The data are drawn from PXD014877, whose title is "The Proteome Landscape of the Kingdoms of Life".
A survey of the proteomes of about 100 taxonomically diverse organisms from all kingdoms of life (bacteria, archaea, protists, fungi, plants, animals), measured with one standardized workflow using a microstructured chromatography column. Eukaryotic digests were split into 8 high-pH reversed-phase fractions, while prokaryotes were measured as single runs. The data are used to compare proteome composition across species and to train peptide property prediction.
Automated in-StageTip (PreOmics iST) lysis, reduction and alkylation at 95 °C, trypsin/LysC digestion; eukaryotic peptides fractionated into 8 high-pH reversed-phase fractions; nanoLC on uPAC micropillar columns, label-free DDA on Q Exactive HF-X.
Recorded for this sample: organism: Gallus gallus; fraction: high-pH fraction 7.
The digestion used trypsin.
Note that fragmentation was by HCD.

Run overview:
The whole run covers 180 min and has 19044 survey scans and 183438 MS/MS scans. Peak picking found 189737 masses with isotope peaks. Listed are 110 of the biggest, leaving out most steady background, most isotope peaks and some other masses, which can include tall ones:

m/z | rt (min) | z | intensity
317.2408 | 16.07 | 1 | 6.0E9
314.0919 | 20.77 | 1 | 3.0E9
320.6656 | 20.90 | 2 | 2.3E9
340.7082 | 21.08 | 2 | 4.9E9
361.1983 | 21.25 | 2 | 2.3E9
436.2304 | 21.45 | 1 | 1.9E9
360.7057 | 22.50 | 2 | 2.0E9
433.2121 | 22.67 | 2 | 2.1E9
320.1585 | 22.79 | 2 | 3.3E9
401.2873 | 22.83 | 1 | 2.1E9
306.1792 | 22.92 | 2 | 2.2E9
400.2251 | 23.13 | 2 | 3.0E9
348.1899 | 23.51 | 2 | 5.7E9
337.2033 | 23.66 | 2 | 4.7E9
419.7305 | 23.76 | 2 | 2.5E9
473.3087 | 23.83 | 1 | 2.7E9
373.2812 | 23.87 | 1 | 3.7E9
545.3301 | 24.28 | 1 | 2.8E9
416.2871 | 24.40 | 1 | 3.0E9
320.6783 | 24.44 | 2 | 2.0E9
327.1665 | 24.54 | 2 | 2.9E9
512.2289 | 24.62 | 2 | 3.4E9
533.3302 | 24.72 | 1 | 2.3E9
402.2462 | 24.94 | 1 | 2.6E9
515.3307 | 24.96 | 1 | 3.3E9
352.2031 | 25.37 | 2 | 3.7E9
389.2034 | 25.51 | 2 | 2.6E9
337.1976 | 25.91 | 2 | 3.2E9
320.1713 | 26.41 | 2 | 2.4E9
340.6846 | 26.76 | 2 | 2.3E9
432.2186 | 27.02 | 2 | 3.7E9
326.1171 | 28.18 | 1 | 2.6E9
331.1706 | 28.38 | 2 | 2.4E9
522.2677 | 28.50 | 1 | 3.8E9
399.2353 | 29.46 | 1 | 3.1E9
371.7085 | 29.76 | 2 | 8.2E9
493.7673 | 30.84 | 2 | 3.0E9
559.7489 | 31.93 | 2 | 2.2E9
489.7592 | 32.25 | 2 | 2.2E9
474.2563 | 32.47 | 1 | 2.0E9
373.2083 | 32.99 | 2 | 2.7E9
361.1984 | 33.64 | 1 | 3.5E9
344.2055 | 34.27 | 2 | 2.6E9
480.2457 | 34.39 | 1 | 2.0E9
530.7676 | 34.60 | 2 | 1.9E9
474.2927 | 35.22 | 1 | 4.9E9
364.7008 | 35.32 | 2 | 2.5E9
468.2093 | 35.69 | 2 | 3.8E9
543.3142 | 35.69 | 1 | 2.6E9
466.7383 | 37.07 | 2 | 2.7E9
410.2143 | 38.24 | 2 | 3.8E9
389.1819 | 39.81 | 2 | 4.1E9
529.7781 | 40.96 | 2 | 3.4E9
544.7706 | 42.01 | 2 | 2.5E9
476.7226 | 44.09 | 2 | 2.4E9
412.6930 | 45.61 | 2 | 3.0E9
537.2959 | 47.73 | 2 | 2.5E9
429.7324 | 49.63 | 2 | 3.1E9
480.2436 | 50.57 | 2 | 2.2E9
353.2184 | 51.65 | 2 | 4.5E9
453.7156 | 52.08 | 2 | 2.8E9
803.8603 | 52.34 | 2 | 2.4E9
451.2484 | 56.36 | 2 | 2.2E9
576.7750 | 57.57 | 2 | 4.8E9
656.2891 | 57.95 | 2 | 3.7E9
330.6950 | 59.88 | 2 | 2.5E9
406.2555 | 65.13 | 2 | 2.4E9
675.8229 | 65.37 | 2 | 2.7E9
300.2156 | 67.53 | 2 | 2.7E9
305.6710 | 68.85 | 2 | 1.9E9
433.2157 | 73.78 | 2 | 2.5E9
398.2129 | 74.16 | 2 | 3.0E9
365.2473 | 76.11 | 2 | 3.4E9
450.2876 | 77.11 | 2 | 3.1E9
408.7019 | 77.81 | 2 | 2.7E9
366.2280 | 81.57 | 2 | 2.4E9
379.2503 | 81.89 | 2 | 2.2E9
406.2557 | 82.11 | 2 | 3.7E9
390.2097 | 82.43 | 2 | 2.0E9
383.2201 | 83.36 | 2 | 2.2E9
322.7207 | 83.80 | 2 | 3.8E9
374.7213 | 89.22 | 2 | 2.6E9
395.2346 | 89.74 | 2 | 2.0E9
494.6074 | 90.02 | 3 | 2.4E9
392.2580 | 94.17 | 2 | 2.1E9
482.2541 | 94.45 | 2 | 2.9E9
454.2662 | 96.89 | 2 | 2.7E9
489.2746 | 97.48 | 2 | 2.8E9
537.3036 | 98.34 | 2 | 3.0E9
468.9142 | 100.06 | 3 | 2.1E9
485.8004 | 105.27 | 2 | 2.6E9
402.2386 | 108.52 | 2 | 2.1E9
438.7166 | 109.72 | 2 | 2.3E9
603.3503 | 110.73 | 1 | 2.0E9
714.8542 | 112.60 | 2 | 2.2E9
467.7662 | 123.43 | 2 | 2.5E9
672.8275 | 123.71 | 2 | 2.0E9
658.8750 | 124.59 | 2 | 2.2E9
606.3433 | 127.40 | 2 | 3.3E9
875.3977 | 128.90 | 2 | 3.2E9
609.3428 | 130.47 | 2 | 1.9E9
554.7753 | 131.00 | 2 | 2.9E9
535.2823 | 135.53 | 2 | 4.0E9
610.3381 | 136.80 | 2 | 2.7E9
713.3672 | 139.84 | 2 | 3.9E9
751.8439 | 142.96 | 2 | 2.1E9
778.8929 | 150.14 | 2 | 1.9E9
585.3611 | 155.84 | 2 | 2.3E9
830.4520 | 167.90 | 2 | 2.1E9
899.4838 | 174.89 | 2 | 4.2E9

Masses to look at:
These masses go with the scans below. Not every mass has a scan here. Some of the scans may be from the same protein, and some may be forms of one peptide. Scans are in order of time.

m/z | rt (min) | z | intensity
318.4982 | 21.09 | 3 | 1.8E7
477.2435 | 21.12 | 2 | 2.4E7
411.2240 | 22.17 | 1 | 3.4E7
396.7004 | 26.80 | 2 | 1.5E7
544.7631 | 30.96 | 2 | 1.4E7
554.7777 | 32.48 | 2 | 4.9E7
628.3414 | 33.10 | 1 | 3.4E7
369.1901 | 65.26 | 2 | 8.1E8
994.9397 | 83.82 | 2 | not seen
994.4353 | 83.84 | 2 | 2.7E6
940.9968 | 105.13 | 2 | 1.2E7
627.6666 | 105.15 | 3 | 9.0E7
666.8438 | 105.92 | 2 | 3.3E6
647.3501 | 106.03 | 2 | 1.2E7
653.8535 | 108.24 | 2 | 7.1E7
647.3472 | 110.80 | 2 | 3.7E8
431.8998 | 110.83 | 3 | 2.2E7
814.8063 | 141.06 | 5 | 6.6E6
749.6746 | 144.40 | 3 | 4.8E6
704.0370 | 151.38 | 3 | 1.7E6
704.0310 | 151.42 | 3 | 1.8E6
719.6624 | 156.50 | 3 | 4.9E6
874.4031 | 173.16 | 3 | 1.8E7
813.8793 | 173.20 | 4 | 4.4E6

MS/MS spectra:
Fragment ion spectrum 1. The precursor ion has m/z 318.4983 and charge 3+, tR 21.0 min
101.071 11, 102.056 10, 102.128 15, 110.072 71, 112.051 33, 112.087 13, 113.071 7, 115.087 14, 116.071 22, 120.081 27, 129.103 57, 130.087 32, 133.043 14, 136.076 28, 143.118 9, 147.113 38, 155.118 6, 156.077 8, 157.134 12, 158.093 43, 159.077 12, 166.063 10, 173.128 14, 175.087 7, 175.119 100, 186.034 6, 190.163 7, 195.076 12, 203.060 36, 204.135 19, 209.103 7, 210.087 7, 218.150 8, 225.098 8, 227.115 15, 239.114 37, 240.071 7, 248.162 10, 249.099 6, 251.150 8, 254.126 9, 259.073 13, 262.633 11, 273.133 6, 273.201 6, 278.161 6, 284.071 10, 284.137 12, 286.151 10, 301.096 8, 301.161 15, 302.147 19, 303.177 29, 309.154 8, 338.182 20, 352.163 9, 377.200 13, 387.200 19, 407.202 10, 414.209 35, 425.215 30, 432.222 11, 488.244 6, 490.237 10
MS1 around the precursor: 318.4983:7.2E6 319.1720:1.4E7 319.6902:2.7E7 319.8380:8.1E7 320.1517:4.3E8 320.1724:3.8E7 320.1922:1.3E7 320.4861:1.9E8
Fragment annotation: immonium Q at 101.071 | immonium E at 102.056 | immonium H at 110.072 | immonium R-17 at 112.087 | y1-17 at 158.093 | y1 at 175.119 | b2 at 239.114 | y2-17 at 286.151 | y2 at 303.177 | b3 at 338.182 | b4-18 at 407.202 | y3-18 at 414.209 | b4 at 425.215 | y3 at 432.222
Peptide call: THVSPEQR
Probability correct: 99%
From: Transmembrane protein 120A (TMEM120A, A0A8V1AL89)

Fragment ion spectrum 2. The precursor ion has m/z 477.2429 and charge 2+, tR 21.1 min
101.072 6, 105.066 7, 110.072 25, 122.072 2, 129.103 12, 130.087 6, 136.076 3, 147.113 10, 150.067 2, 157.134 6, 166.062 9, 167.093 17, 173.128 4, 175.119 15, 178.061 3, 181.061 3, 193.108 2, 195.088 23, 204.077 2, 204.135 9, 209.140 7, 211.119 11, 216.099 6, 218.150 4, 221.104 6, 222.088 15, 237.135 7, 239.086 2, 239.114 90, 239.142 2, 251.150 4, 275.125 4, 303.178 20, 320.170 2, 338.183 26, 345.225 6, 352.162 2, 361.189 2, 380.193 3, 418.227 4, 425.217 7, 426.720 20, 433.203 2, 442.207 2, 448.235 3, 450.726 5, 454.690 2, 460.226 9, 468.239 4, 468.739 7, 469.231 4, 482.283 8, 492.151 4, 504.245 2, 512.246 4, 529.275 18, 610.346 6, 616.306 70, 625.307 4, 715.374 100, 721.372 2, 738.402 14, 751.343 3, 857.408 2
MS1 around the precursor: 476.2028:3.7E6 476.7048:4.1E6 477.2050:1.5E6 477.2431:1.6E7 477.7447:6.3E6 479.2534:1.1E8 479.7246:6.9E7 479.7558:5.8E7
The same neutral mass as scan 1, at another charge and at about the same time. Shared peaks include that scan's b2, b3, b4, y1 and y2.
Fragment annotation: immonium Q at 101.072 | immonium H at 110.072 | y1 at 175.119 | int HV-28 at 209.140 | a2 at 211.119 | b2-18 at 221.104 | int HV at 237.135 | b2 at 239.114 | y2 at 303.178 | b3-18 at 320.170 | b3 at 338.183 | b4 at 425.217 | y7^2 at 426.720 | parent-18^2 at 468.239 | y4-17 at 512.246 | y4 at 529.275 | y5 at 616.306 | y6 at 715.374
Peptide call: THVSPEQR
Probability correct: 99%
From: Transmembrane protein 120A (TMEM120A, A0A8V1AL89)

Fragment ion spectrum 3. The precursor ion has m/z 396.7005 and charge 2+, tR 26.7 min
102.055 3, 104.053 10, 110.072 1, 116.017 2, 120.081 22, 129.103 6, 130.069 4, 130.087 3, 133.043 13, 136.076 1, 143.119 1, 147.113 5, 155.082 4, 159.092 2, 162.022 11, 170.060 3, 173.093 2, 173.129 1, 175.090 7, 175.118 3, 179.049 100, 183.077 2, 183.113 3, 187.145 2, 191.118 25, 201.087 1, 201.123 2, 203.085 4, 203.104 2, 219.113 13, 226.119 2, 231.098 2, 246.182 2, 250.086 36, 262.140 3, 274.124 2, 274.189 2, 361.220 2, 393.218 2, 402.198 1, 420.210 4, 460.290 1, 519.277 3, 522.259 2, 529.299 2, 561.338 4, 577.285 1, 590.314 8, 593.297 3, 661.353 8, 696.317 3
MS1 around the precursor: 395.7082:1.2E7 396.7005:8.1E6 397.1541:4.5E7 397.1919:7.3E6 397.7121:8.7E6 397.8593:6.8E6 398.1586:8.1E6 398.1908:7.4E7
Fragment annotation: immonium M at 104.053 | y1-18 at 129.103 | y1-17 at 130.087 | y1 at 147.113 | a2 at 175.090 | b2 at 203.085 | y2 at 262.140 | b3 at 274.124 | y4-18 at 402.198 | y4 at 420.210 | y5 at 519.277 | y6 at 590.314 | y7 at 661.353
Peptide call: MAAVGTDK
Probability correct: 95%
From: Transcription factor E2-alpha (TCF3, A0A8V1AFF3)

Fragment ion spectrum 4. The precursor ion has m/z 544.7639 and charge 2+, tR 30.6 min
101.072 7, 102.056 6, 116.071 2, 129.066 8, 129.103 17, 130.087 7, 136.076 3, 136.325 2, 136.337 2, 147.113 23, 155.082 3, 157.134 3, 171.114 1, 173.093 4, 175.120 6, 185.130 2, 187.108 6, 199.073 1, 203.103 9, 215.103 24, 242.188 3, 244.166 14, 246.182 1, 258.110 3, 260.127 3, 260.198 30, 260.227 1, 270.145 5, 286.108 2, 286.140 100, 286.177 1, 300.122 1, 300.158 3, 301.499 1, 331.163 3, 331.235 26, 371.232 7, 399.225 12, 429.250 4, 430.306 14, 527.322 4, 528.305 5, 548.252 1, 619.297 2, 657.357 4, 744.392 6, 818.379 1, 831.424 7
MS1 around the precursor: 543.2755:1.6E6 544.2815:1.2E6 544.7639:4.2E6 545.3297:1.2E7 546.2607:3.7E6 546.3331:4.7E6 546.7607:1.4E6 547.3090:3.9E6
Fragment annotation: a2 at 101.072 | immonium E at 102.056 | b2 at 129.066 | y1-18 at 129.103 | y1-17 at 130.087 | y1 at 147.113 | y2 at 244.166 | b3 at 258.110 | int IDG at 286.140 | y4 at 429.250 | y6 at 657.357 | y7 at 744.392 | y8 at 831.424
Peptide call: GAESSIDGQPK
Probability correct: 95%
From: Transcription factor E2-alpha (TCF3, A0A8V1AFF3)

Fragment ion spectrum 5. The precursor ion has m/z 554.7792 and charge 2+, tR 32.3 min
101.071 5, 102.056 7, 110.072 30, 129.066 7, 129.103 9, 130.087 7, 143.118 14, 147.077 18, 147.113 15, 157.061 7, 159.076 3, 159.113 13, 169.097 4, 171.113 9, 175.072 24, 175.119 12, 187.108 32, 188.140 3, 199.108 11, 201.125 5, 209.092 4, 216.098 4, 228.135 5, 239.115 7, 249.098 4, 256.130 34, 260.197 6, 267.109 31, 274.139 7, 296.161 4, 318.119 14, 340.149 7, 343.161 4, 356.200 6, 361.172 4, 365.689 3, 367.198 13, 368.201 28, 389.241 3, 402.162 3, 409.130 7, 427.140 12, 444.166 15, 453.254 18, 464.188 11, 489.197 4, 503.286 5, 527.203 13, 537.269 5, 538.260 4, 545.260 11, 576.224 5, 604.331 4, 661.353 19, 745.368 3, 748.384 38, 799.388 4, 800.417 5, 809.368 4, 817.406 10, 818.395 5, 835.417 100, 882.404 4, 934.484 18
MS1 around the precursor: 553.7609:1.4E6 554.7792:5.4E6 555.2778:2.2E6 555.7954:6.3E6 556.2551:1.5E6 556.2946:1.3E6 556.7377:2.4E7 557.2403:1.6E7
Fragment annotation: immonium E at 102.056 | y1-18 at 129.103 | y1-17 at 130.087 | a2 at 147.077 | y1 at 147.113 | b2-18 at 157.061 | int GT at 159.076 | int SV-28 at 159.113 | int SV-18 at 169.097 | b2 at 175.072 | int SV at 187.108 | int TN at 216.098 | b3-18 at 256.130 | y2 at 260.197 | b3 at 274.139 | b4-18 at 343.161 | b4 at 361.172 | y7-18^2 at 365.689 | y3 at 389.241 | int GTNE at 402.162 | y4 at 503.286 | y5 at 604.331 | y6 at 661.353 | y7 at 748.384 | y8-18 at 817.406 | y8-17 at 818.395 | y8 at 835.417 | y9 at 934.484
Peptide call: SSVSSGTNEIK
Probability correct: 99%
From: Transcription factor E2-alpha (TCF3, A0A8V1AFF3)

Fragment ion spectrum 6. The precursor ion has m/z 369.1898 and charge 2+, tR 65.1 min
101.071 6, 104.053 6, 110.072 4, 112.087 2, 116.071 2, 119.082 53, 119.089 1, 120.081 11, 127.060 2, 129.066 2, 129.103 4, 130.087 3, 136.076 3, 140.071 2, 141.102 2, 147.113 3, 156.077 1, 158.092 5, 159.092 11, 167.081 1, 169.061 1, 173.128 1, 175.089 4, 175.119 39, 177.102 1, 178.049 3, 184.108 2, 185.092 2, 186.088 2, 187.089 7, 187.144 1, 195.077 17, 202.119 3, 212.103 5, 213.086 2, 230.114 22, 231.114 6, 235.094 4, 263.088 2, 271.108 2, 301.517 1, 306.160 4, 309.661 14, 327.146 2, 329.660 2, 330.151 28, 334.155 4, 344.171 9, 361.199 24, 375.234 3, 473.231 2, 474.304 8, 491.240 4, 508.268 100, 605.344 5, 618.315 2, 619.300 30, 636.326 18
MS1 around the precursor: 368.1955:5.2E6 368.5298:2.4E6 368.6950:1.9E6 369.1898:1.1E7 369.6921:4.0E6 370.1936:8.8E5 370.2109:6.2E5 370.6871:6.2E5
Fragment annotation: no ion series assigned
Peptide call: unknown

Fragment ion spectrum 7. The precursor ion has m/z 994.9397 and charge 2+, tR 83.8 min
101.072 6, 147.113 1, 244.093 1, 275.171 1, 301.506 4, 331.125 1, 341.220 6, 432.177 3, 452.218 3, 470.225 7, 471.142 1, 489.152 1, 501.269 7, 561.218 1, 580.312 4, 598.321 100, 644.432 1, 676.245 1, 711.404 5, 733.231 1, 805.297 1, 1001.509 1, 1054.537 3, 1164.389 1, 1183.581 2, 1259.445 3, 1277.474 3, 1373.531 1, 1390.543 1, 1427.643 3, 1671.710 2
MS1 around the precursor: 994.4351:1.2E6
Fragment annotation: immonium Q at 101.072 | y1 at 147.113 | int QD at 244.093 | y2 at 275.171 | int SQD at 331.125 | b4 at 432.177 | int PPEQ at 452.218 | y4 at 501.269 | b5 at 561.218 | y5-18 at 580.312 | y5 at 598.321 | b6 at 676.245 | y6 at 711.404 | b7 at 805.297 | y9 at 1054.537 | b10 at 1164.389 | y10 at 1183.581 | b11-18 at 1259.445 | b11 at 1277.474 | b12-17 at 1373.531 | b12 at 1390.543 | y12 at 1427.643 | y14 at 1671.710
Peptide call: TSQDEDEEDDLLPPEQK as its M+1 isotope
Probability correct: 99%
From: Transcription factor E2-alpha (TCF3, A0A8V1AFF3)

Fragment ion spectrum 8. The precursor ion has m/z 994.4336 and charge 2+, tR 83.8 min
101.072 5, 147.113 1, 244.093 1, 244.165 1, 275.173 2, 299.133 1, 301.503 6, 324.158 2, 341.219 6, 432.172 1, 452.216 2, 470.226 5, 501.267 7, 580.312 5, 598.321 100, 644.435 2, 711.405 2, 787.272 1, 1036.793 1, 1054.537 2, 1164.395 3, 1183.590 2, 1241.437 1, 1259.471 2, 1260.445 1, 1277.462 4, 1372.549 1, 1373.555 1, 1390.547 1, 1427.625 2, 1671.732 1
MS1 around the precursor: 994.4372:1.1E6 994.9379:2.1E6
Fragment annotation: immonium Q at 101.072 | y1 at 147.113 | int QD at 244.093 | y2 at 275.173 | b3-18 at 299.133 | int PPE at 324.158 | b4 at 432.172 | int PPEQ at 452.216 | y4 at 501.267 | y5-18 at 580.312 | y5 at 598.321 | y6 at 711.405 | b7-18 at 787.272 | y9 at 1054.537 | b10 at 1164.395 | y10 at 1183.590 | b11-18 at 1259.471 | b11-17 at 1260.445 | b11 at 1277.462 | b12-18 at 1372.549 | b12-18 iso1 at 1373.555 | b12 at 1390.547 | y14 at 1671.732
Peptide call: TSQDEDEEDDLLPPEQK
Probability correct: 99%
From: Transcription factor E2-alpha (TCF3, A0A8V1AFF3)

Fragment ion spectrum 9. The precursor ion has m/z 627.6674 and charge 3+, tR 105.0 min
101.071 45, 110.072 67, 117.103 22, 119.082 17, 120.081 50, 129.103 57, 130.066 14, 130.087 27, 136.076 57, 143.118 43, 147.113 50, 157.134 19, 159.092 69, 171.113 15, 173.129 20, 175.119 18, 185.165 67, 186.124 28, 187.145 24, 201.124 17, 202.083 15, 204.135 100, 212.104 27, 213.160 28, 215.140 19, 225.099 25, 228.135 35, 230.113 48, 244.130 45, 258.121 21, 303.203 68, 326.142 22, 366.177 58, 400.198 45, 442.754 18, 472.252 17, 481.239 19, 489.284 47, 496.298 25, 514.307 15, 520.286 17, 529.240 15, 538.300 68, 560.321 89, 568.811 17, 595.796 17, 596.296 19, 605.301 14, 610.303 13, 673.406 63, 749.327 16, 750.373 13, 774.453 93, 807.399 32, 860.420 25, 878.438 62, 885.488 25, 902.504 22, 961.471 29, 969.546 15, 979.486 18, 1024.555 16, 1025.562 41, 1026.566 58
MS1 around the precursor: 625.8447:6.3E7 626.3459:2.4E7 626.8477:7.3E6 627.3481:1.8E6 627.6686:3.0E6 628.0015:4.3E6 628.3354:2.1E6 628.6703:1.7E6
Fragment annotation: immonium Q at 101.071 | immonium H at 110.072 | y1-18 at 129.103 | y1-17 at 130.087 | y1 at 147.113 | immonium W at 159.092 | int LS-28 at 173.129 | a2 at 185.165 | y2-18 at 186.124 | int TI-28 at 187.145 | int LS at 201.124 | y2 at 204.135 | int TQ-18 at 212.104 | b2 at 213.160 | int TI at 215.140 | int SH at 225.099 | int TQ at 230.113 | y3 at 303.203 | y8-18^2 at 442.754 | y4-17 at 472.252 | b10-18^2 at 481.239 | y4 at 489.284 | b5-18 at 520.286 | b5 at 538.300 | y5 at 560.321 | b12-18^2 at 595.796 | b12-18^2 iso1 at 596.296 | y6 at 673.406 | b7 at 750.373 | y7 at 774.453 | b8 at 807.399 | b9-18 at 860.420 | b9 at 878.438 | y8-17 at 885.488 | y8 at 902.504 | b10-18 at 961.471 | b10 at 979.486
Peptide call: VLSHTPDGATQTIAWVGK
Probability correct: 99%
From: Aminopeptidase like 1 (NPEPL1, F1NSZ4)

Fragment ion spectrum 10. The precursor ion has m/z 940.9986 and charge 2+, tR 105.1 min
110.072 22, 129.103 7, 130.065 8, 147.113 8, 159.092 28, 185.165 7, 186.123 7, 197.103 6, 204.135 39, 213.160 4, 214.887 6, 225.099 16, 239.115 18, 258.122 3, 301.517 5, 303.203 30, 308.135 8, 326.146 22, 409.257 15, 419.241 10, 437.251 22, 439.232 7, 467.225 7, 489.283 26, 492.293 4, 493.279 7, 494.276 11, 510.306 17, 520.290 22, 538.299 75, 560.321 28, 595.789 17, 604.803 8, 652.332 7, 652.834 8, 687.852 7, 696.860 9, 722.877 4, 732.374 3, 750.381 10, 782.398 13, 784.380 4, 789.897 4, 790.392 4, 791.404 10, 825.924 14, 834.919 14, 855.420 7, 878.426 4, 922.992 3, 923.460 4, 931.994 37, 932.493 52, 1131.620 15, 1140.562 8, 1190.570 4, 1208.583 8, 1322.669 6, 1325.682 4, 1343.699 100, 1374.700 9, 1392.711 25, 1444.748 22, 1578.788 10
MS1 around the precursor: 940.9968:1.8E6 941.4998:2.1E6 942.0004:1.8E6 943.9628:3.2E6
The same neutral mass as scan 9, in a different charge state and at about the same time. The peaks in common include that scan's b2, b5, b7, y1, y2, y3, y4 and y5.
Fragment annotation: immonium H at 110.072 | y1-18 at 129.103 | y1 at 147.113 | immonium W at 159.092 | a2 at 185.165 | y2-18 at 186.123 | int SH-28 at 197.103 | y2 at 204.135 | b2 at 213.160 | int SH at 225.099 | int HT at 239.115 | int AW at 258.122 | y3 at 303.203 | int SHT-18 at 308.135 | int SHT at 326.146 | a4 at 409.257 | b4-18 at 419.241 | b4 at 437.251 | int LSHT at 439.232 | y4 at 489.283 | y9-18^2 at 493.279 | a5 at 510.306 | b5-18 at 520.290 | b5 at 538.299 | y5 at 560.321 | b12-18^2 at 595.789 | b12^2 at 604.803 | b13-18^2 at 652.332 | b13-17^2 at 652.834 | b14-18^2 at 687.852 | b14^2 at 696.860 | y14^2 at 722.877 | b7-18 at 732.374 | b7 at 750.381 | y15-18^2 at 782.398 | b15^2 at 789.897 | b15^2 iso1 at 790.392 | y15^2 at 791.404 | y16-18^2 at 825.924 | y16^2 at 834.919 | parent-18^2 at 931.994 | parent-17^2 at 932.493 | y11 at 1131.620 | b12-18 at 1190.570 | b12 at 1208.583 | y13-18 at 1325.682 | y13 at 1343.699 | b14-18 at 1374.700 | b14 at 1392.711 | y14 at 1444.748 | b15 at 1578.788
Peptide call: VLSHTPDGATQTIAWVGK
Probability correct: 99%
From: Aminopeptidase like 1 (NPEPL1, F1NSZ4)

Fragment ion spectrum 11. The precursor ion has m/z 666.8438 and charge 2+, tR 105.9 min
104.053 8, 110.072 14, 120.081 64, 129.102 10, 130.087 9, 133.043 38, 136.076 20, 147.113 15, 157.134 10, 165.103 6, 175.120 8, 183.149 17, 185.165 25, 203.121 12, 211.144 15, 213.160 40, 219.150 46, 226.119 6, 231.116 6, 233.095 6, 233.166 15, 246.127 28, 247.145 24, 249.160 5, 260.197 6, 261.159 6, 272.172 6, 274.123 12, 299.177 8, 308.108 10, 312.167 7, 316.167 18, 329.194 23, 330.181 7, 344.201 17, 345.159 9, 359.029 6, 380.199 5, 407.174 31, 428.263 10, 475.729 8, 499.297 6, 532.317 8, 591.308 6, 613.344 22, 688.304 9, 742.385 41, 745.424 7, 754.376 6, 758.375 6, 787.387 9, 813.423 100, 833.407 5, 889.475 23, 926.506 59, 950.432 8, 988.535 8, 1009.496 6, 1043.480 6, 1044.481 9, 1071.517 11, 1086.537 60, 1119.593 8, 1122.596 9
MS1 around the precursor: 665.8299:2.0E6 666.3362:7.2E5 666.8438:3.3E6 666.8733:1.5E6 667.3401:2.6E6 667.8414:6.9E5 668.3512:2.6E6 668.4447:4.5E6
Fragment annotation: immonium F at 120.081 | immonium C(cam) at 133.043 | y1 at 175.120 | a2 at 219.150 | int C[Carbamidomethyl]L-28 at 246.127 | b2 at 247.145 | y2 at 272.172 | int C[Carbamidomethyl]L at 274.123 | int FC[Carbamidomethyl] at 308.108 | y3-17 at 312.167 | y3 at 329.194 | int C[Carbamidomethyl]LA at 345.159 | b3 at 407.174 | y4 at 428.263 | y5 at 499.297 | y6 at 613.344 | y7 at 742.385 | y8 at 813.423 | y9 at 926.506 | b10-17 at 1044.481 | y10 at 1086.537
Peptide call: VFC[Carbamidomethyl]LAENAVGPR
Probability correct: 90%
From: Aminopeptidase like 1 (NPEPL1, F1NSZ4)

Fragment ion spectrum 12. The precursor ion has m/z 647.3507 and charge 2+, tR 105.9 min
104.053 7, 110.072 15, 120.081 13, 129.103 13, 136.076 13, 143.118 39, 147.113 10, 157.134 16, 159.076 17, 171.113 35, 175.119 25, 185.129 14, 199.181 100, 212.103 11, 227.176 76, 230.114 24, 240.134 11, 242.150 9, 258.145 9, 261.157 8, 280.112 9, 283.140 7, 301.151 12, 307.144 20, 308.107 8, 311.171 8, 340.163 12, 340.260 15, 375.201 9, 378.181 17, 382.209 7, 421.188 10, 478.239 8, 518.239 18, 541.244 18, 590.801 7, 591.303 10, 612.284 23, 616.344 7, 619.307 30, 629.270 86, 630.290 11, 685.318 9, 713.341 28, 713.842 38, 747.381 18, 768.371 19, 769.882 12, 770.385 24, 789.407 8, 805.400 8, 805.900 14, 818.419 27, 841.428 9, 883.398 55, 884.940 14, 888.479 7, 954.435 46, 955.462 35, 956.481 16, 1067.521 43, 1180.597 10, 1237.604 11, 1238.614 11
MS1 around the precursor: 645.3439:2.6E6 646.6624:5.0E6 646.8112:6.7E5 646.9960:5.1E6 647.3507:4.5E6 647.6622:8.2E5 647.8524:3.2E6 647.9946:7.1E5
Fragment annotation: y1-18 at 129.103 | immonium Y at 136.076 | y1 at 147.113 | a2 at 199.181 | b2 at 227.176 | y2 at 307.144 | b3 at 340.260 | y3 at 378.181 | y4 at 541.244 | y11^2 at 590.801 | y5 at 612.284 | y7 at 768.371 | y8 at 883.398 | y9 at 954.435 | y10 at 1067.521 | y11 at 1180.597
Peptide call: LILADGVAYAC[Carbamidomethyl]K
Probability correct: 90%
From: Aminopeptidase like 1 (NPEPL1, F1NSZ4)

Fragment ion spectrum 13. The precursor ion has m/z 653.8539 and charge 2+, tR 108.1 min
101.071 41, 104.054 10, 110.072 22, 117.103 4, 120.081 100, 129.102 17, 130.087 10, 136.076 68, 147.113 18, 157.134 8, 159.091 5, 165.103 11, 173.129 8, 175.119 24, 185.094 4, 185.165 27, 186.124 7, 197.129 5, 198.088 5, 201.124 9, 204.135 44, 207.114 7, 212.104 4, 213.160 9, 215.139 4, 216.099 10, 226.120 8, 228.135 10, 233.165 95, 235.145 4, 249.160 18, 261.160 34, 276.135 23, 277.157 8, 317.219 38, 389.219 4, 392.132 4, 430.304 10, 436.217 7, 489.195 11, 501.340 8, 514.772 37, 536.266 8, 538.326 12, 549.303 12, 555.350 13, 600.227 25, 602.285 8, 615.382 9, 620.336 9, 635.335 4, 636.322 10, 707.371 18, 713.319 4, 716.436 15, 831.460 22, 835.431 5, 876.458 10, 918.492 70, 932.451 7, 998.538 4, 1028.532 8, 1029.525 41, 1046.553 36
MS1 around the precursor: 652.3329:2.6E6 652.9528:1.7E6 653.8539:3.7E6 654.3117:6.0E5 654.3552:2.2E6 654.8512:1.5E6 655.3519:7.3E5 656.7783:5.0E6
Fragment annotation: immonium Q at 101.071 | immonium F at 120.081 | y1-18 at 129.102 | y1-17 at 130.087 | y1 at 147.113 | y2-18 at 186.124 | int QS-18 at 198.088 | y2 at 204.135 | int QS at 216.099 | a2 at 233.165 | b2 at 261.160 | int FQ at 276.135 | y3 at 317.219 | b3 at 389.219 | y4 at 430.304 | y5 at 501.340 | y10-18^2 at 514.772 | y6 at 615.382 | y7 at 716.436 | y8 at 831.460 | y9 at 918.492 | y10-18 at 1028.532 | y10-17 at 1029.525 | y10 at 1046.553
Peptide call: LFQSDTNAILGK
Probability correct: 99%
From: YEATS domain-containing protein 4 (GAS41, Q8UVS4)

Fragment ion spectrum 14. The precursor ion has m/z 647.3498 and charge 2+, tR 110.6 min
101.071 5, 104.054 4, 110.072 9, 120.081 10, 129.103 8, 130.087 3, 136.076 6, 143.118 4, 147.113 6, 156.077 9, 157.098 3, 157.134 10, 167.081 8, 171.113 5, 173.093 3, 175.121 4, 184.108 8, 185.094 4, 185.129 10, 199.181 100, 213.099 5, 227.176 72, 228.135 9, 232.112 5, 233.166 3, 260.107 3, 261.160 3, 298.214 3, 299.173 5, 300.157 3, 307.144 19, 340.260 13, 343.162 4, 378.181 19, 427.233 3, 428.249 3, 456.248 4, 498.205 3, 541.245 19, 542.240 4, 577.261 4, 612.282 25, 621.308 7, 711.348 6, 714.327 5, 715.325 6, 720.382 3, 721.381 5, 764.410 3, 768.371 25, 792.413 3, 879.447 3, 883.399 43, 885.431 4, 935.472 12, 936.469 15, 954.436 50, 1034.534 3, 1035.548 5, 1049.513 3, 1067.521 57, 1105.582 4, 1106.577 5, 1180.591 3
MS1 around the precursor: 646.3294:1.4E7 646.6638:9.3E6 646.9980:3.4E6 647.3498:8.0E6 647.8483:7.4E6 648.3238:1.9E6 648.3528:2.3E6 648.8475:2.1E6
Same precursor as scan 12, but 5 min later. The peaks in common include scan 12's y2, y3, y4, y5, y7, y8, y9 and y10.
Fragment annotation: y1-18 at 129.103 | y1-17 at 130.087 | immonium Y at 136.076 | int VA-28 at 143.118 | y1 at 147.113 | int GV at 157.098 | int LA-28 at 157.134 | int VA at 171.113 | int LA at 185.129 | a2 at 199.181 | b2 at 227.176 | int GVA at 228.135 | int ILA at 298.214 | int LAD at 300.157 | y2 at 307.144 | b3 at 340.260 | int ADGV at 343.162 | y3 at 378.181 | y4 at 541.245 | y5 at 612.282 | y6 at 711.348 | y7 at 768.371 | y8 at 883.399 | y9 at 954.436 | y10-18 at 1049.513 | y10 at 1067.521
Peptide call: LILADGVAYAC[Carbamidomethyl]K
Probability correct: 99%
From: Aminopeptidase like 1 (NPEPL1, F1NSZ4)

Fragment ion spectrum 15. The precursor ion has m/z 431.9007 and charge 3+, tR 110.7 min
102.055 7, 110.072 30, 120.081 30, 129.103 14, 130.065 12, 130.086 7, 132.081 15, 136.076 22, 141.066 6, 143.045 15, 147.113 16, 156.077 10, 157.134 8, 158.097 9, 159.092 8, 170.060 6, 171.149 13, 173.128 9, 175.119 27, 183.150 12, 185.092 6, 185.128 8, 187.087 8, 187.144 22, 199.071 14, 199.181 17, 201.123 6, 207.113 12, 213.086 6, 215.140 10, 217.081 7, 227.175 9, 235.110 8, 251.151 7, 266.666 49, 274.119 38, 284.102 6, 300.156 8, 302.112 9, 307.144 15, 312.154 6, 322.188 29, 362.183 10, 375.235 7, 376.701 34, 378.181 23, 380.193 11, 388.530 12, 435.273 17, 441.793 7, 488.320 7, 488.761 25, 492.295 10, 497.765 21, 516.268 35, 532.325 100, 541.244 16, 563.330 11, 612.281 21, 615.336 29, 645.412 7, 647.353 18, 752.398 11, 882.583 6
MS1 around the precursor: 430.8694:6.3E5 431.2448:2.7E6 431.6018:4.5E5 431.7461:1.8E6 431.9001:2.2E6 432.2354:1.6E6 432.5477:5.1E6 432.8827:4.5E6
Same neutral mass as scan 14, in a different charge state and at about the same time. Shared peaks include scan 14's b2, y1, y2, y3, y4 and y5.
Fragment annotation: y1-18 at 129.103 | y1-17 at 130.086 | immonium Y at 136.076 | y1 at 147.113 | a2 at 199.181 | b2 at 227.175 | y2 at 307.144 | y3 at 378.181 | y4 at 541.244 | y5 at 612.281
Peptide call: LILADGVAYAC[Carbamidomethyl]K
Probability correct: 90%
From: Aminopeptidase like 1 (NPEPL1, F1NSZ4)

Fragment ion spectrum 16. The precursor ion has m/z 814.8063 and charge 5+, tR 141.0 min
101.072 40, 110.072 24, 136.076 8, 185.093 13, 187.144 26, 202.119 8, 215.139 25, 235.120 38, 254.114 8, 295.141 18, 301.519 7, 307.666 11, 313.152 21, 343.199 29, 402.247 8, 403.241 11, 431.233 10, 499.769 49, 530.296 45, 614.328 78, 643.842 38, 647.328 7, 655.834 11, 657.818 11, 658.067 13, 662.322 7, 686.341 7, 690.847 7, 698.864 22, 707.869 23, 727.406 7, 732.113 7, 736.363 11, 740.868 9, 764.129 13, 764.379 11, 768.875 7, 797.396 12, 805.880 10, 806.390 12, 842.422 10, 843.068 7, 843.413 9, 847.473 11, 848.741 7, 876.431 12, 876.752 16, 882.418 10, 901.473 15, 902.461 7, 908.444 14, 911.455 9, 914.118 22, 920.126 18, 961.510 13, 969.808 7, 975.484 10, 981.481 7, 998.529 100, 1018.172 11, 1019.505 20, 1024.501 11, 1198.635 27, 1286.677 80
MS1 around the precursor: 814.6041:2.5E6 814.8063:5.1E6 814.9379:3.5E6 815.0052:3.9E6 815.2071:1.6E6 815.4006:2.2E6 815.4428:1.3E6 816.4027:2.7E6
Fragment annotation: immonium Q at 101.072 | immonium H at 110.072 | b2 at 235.120 | int PSQ-18 at 295.141 | y5^2 at 307.666 | int PSQ at 313.152 | y3 at 402.247 | y9^2 at 499.769 | y5 at 614.328 | y12-17^2 at 647.328 | y12^2 at 655.834 | b21^3 at 686.341 | y6 at 727.406 | b17-18^2 at 805.880 | b9 at 842.422 | b25^3 at 848.741 | b26^3 at 882.418 | y8 at 901.473 | b27^3 at 920.126 | b29^3 at 981.481 | y9 at 998.529
Peptide call: HPSLVGGGHPEDGLSSTPSMLHNHVTLPSQPSSLPDLNR as its M+2 isotope
Probability correct: 85%
Other candidates: HPSLVGGGHPEDGLSSTPSMLHN[Deamidated]HVTLPSQPSSLPDLNR as its M+1 isotope, 5%
Either deamidation, or the instrument picked a heavier isotope.
From: Transcription factor E2-alpha (TCF3, A0A8V1AFF3)

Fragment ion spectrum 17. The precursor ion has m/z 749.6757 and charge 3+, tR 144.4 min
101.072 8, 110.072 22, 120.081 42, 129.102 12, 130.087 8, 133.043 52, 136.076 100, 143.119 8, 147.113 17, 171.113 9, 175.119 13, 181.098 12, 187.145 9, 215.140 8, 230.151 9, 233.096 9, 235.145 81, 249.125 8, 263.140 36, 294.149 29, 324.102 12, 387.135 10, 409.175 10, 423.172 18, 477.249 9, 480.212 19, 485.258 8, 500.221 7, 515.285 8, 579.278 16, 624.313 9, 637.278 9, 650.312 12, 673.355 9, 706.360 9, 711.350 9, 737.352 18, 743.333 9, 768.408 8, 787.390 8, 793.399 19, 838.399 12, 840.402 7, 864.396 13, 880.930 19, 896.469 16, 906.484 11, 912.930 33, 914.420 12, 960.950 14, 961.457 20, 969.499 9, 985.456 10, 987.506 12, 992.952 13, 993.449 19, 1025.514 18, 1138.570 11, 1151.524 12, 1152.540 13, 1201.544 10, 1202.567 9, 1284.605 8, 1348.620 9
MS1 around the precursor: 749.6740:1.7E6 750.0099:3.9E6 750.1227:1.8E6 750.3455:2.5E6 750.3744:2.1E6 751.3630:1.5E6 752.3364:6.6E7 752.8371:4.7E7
Fragment annotation: immonium H at 110.072 | immonium F at 120.081 | y1-18 at 129.102 | y1-17 at 130.087 | immonium C(cam) at 133.043 | immonium Y at 136.076 | int AV-28 at 143.119 | y1 at 147.113 | int AV at 171.113 | y2-64 at 230.151 | a2 at 235.145 | int FT at 249.125 | b2 at 263.140 | y2 at 294.149 | int YC[Carbamidomethyl] at 324.102 | int C[Carbamidomethyl]PE at 387.135 | y3 at 409.175 | b3 at 423.172 | int PELH at 477.249 | y4 at 480.212 | int C[Carbamidomethyl]PEL at 500.221 | y5-64 at 515.285 | y5 at 579.278 | int PELHF at 624.313 | y6 at 650.312 | y7-64 at 673.355 | int PELHFS at 711.350 | y7 at 737.352 | y13^2 at 743.333 | y8 at 838.399 | y15^2 at 864.396 | y16-64^2 at 880.930 | y16^2 at 912.930 | y17-64^2 at 960.950 | y17-64^2 iso1 at 961.457 | y9 at 985.456 | y17^2 at 992.952 | y17^2 iso1 at 993.449 | y11 at 1201.544 | y12-64 at 1284.605 | y12 at 1348.620
Peptide call: VYC[Carbamidomethyl]PELHFSEFTSAVADM[Oxidation]K
Probability correct: 99%
From: Aminopeptidase like 1 (NPEPL1, F1NSZ4)

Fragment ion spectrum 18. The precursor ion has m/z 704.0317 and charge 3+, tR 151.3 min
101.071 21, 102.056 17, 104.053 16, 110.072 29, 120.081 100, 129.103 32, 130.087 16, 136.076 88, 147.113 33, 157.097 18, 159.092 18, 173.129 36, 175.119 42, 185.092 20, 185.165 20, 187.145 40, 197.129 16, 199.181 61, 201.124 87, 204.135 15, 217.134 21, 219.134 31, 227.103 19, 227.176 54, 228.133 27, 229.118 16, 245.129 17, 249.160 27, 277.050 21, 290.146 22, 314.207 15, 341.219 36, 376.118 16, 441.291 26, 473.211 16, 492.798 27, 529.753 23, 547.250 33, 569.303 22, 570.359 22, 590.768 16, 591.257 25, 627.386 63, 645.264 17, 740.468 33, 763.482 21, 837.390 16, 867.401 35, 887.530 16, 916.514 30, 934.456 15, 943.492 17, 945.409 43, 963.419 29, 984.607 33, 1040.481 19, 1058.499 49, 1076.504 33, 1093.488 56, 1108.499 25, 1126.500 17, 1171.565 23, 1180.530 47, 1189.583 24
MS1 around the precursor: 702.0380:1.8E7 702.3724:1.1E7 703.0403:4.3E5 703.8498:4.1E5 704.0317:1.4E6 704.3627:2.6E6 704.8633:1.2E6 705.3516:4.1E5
Fragment annotation: immonium H at 110.072 | immonium F at 120.081 | y1-18 at 129.103 | y1-17 at 130.087 | y1 at 147.113 | a2 at 201.124 | y2 at 204.135 | b2 at 229.118 | y10^2 at 492.798 | y6 at 570.359 | y7 at 627.386 | y8 at 740.468 | y9 at 887.530 | y10 at 984.607 | b11-18 at 1108.499 | b11 at 1126.500
Peptide call: DLPSHN[Deamidated]SLSSSPFLGPGLVGK
Probability correct: 80%
From: Transcription factor E2-alpha (TCF3, A0A8V1AFF3), if the peptide is right

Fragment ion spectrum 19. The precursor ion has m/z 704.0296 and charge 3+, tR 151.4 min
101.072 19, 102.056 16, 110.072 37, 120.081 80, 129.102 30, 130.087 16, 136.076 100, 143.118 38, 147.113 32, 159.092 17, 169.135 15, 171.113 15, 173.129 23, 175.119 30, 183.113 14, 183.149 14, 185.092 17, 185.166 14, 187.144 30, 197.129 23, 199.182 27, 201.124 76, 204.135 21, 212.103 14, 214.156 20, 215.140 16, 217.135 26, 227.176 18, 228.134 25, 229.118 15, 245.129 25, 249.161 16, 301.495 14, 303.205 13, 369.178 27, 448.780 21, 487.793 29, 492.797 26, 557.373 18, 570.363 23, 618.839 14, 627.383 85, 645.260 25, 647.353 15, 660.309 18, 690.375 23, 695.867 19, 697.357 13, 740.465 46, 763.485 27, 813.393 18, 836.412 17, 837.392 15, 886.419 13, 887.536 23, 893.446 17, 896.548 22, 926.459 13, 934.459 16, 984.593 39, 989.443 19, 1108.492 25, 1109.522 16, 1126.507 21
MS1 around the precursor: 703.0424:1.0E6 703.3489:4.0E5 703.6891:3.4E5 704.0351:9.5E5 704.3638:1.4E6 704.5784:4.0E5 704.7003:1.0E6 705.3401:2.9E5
Fragment annotation: immonium H at 110.072 | immonium F at 120.081 | y1-18 at 129.102 | y1-17 at 130.087 | y1 at 147.113 | a2 at 201.124 | y2 at 204.135 | int GPG at 212.103 | b2 at 229.118 | y3 at 303.205 | y10^2 at 492.797 | y6 at 570.363 | y7 at 627.383 | y8 at 740.465 | y9 at 887.536 | y10 at 984.593 | b11-18 at 1108.492 | b11 at 1126.507
Peptide call: DLPSHN[Deamidated]SLSSSPFLGPGLVGK
Probability correct: 80%
From: Transcription factor E2-alpha (TCF3, A0A8V1AFF3), if the peptide is right

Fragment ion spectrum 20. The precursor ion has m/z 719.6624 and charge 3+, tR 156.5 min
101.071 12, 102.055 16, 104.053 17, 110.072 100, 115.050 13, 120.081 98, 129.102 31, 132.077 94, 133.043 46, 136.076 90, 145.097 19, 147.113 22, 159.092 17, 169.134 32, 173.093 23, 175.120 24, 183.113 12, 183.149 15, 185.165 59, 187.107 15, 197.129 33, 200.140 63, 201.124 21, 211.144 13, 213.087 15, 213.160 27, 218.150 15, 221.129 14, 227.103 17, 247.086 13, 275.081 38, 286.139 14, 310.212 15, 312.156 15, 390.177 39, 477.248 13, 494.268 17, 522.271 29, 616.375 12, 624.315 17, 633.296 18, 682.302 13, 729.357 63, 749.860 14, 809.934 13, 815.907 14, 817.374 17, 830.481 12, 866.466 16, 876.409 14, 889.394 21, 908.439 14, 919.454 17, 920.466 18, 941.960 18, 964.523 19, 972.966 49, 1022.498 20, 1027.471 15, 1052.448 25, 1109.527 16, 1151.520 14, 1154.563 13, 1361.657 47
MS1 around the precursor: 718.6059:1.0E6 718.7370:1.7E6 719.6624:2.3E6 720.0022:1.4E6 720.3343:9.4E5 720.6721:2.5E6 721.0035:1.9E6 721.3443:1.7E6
Fragment annotation: immonium E at 102.055 | immonium H at 110.072 | immonium F at 120.081 | immonium C(cam) at 133.043 | immonium Y at 136.076 | a2 at 247.086 | b2 at 275.081 | int GDL at 286.139 | int PLV at 310.212 | y3 at 390.177 | int PELH at 477.248 | int PELHF at 624.315 | y6 at 729.357 | y12^2 at 749.860 | y7 at 889.394 | y16^2 at 941.960 | y8 at 1052.448 | y9 at 1151.520 | y11 at 1361.657
Peptide call: NC[Carbamidomethyl]GDLVHPLVYC[Carbamidomethyl]PELHFS
Probability correct: 90%
From: Aminopeptidase like 1 (NPEPL1, F1NSZ4)

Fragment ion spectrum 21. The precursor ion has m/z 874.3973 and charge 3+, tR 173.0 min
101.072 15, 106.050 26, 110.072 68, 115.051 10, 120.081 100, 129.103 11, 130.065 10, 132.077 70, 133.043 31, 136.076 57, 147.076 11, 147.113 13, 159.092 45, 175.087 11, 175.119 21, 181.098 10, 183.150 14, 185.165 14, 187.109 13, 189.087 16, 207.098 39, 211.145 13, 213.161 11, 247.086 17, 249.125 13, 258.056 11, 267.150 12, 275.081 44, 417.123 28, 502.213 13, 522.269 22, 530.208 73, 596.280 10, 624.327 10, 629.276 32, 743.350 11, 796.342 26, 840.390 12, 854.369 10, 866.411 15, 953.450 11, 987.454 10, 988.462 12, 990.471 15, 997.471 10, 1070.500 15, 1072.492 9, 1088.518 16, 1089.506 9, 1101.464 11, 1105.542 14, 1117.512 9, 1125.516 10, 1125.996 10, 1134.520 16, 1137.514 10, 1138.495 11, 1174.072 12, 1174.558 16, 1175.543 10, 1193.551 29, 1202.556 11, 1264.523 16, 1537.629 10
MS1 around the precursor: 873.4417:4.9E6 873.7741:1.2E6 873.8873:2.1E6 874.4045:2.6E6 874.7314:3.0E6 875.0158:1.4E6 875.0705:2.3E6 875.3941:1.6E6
Against scan 20, this peptide measures about 464.20 Da heavier. The peaks in common include scan 20's b2. Shifted by that mass: scan 20's y3 to 854.369 (y7 here), y6 to 1193.551 (y10 here).
Fragment annotation: y1 at 106.050 | immonium H at 110.072 | immonium F at 120.081 | immonium C(cam) at 133.043 | immonium Y at 136.076 | int PL-28 at 183.150 | int LV-28 at 185.165 | y2-18 at 189.087 | y2 at 207.098 | int PL at 211.145 | int LV at 213.161 | a2 at 247.086 | int FT at 249.125 | b2-17 at 258.056 | b2 at 275.081 | b7 at 796.342 | y7 at 854.369 | b9-18 at 988.462 | b10-17 at 1088.518 | b10 at 1105.542 | b19-18^2 at 1125.516 | b19-17^2 at 1125.996 | b19^2 at 1134.520 | y10-18 at 1175.543 | y10 at 1193.551
Peptide call: NC[Carbamidomethyl]GDLVHPLVYC[Carbamidomethyl]PELHFSEFTS
Probability correct: 90%
From: Aminopeptidase like 1 (NPEPL1, F1NSZ4)

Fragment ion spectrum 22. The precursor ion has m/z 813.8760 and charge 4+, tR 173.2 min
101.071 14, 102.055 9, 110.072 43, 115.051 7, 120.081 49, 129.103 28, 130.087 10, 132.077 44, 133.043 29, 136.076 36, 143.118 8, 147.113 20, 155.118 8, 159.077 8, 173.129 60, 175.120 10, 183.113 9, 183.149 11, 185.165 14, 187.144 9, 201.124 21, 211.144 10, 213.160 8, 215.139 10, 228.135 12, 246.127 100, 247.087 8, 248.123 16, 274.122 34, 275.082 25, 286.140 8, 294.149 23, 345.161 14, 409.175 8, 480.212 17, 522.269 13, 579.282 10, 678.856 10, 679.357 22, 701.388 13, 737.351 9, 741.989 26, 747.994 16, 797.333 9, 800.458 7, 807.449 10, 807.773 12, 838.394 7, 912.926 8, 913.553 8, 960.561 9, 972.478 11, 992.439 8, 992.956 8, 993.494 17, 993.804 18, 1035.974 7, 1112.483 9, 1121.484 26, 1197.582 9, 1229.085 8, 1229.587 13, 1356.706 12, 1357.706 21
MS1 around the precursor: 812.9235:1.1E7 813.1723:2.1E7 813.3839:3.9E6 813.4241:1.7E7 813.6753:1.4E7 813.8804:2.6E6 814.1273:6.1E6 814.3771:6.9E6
Compared with scan 17, the neutral mass is about 1005.47 Da heavier. The peaks in common include scan 17's y1, y2, y3, y4, y5, y7, y8 and y16^2.
Fragment annotation: immonium E at 102.055 | immonium H at 110.072 | immonium F at 120.081 | y1-18 at 129.103 | y1-17 at 130.087 | immonium C(cam) at 133.043 | immonium Y at 136.076 | y1 at 147.113 | a2 at 247.087 | b2 at 275.082 | int GDL at 286.140 | y2 at 294.149 | y3 at 409.175 | y4 at 480.212 | y5 at 579.282 | y7 at 737.351 | y8 at 838.394 | y16^2 at 912.926 | y21^2 at 1229.085 | y21^2 iso1 at 1229.587
Peptide call: NC[Carbamidomethyl]GDLVHPLVYC[Carbamidomethyl]PELHFSEFTSAVADM[Oxidation]K
Probability correct: 90%
From: Aminopeptidase like 1 (NPEPL1, F1NSZ4)

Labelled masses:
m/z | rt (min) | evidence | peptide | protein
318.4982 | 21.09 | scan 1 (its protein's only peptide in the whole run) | THVSPEQR | TMEM120A (rests on one peptide)
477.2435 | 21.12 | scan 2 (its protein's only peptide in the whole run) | THVSPEQR | TMEM120A (rests on one peptide)
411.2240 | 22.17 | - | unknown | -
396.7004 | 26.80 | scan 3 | MAAVGTDK | TCF3
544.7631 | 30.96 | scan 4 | GAESSIDGQPK | TCF3
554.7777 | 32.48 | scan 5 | SSVSSGTNEIK | TCF3
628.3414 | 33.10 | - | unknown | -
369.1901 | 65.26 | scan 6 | unknown | -
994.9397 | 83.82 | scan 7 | TSQDEDEEDDLLPPEQK as its M+1 isotope | TCF3
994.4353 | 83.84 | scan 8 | TSQDEDEEDDLLPPEQK | TCF3
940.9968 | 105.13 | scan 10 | VLSHTPDGATQTIAWVGK | NPEPL1
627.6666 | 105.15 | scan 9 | VLSHTPDGATQTIAWVGK | NPEPL1
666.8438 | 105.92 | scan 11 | VFC[Carbamidomethyl]LAENAVGPR | NPEPL1
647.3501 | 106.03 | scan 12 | LILADGVAYAC[Carbamidomethyl]K | NPEPL1
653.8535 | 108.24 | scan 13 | LFQSDTNAILGK | GAS41
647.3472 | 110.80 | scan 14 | LILADGVAYAC[Carbamidomethyl]K | NPEPL1
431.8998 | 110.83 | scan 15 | LILADGVAYAC[Carbamidomethyl]K | NPEPL1
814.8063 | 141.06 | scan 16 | HPSLVGGGHPEDGLSSTPSMLHNHVTLPSQPSSLPDLNR as its M+2 isotope | TCF3
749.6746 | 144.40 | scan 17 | VYC[Carbamidomethyl]PELHFSEFTSAVADM[Oxidation]K | NPEPL1
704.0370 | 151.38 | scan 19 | DLPSHN[Deamidated]SLSSSPFLGPGLVGK (uncertain) | TCF3, if the peptide is right
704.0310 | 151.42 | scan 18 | DLPSHN[Deamidated]SLSSSPFLGPGLVGK (uncertain) | TCF3, if the peptide is right
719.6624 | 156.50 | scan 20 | NC[Carbamidomethyl]GDLVHPLVYC[Carbamidomethyl]PELHFS | NPEPL1
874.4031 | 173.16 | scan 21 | NC[Carbamidomethyl]GDLVHPLVYC[Carbamidomethyl]PELHFSEFTS | NPEPL1
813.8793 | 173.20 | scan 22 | NC[Carbamidomethyl]GDLVHPLVYC[Carbamidomethyl]PELHFSEFTSAVADM[Oxidation]K | NPEPL1

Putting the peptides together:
- Scans 3, 4, 5, 7, 8 and 16: 5 peptides of Transcription factor E2-alpha (TCF3, A0A8V1AFF3). These scans cover residues 8-15, 167-177, 448-486, 501-511 and 541-557 of its 744 residues. Scans 18 and 19 may belong here too.
- Scans 9, 10, 11, 12, 14, 15, 17, 20, 21 and 22: 7 peptides of Aminopeptidase like 1 (NPEPL1, F1NSZ4). These scans cover residues 243-260, 309-320, 347-358 and 403-430 of its 523 residues.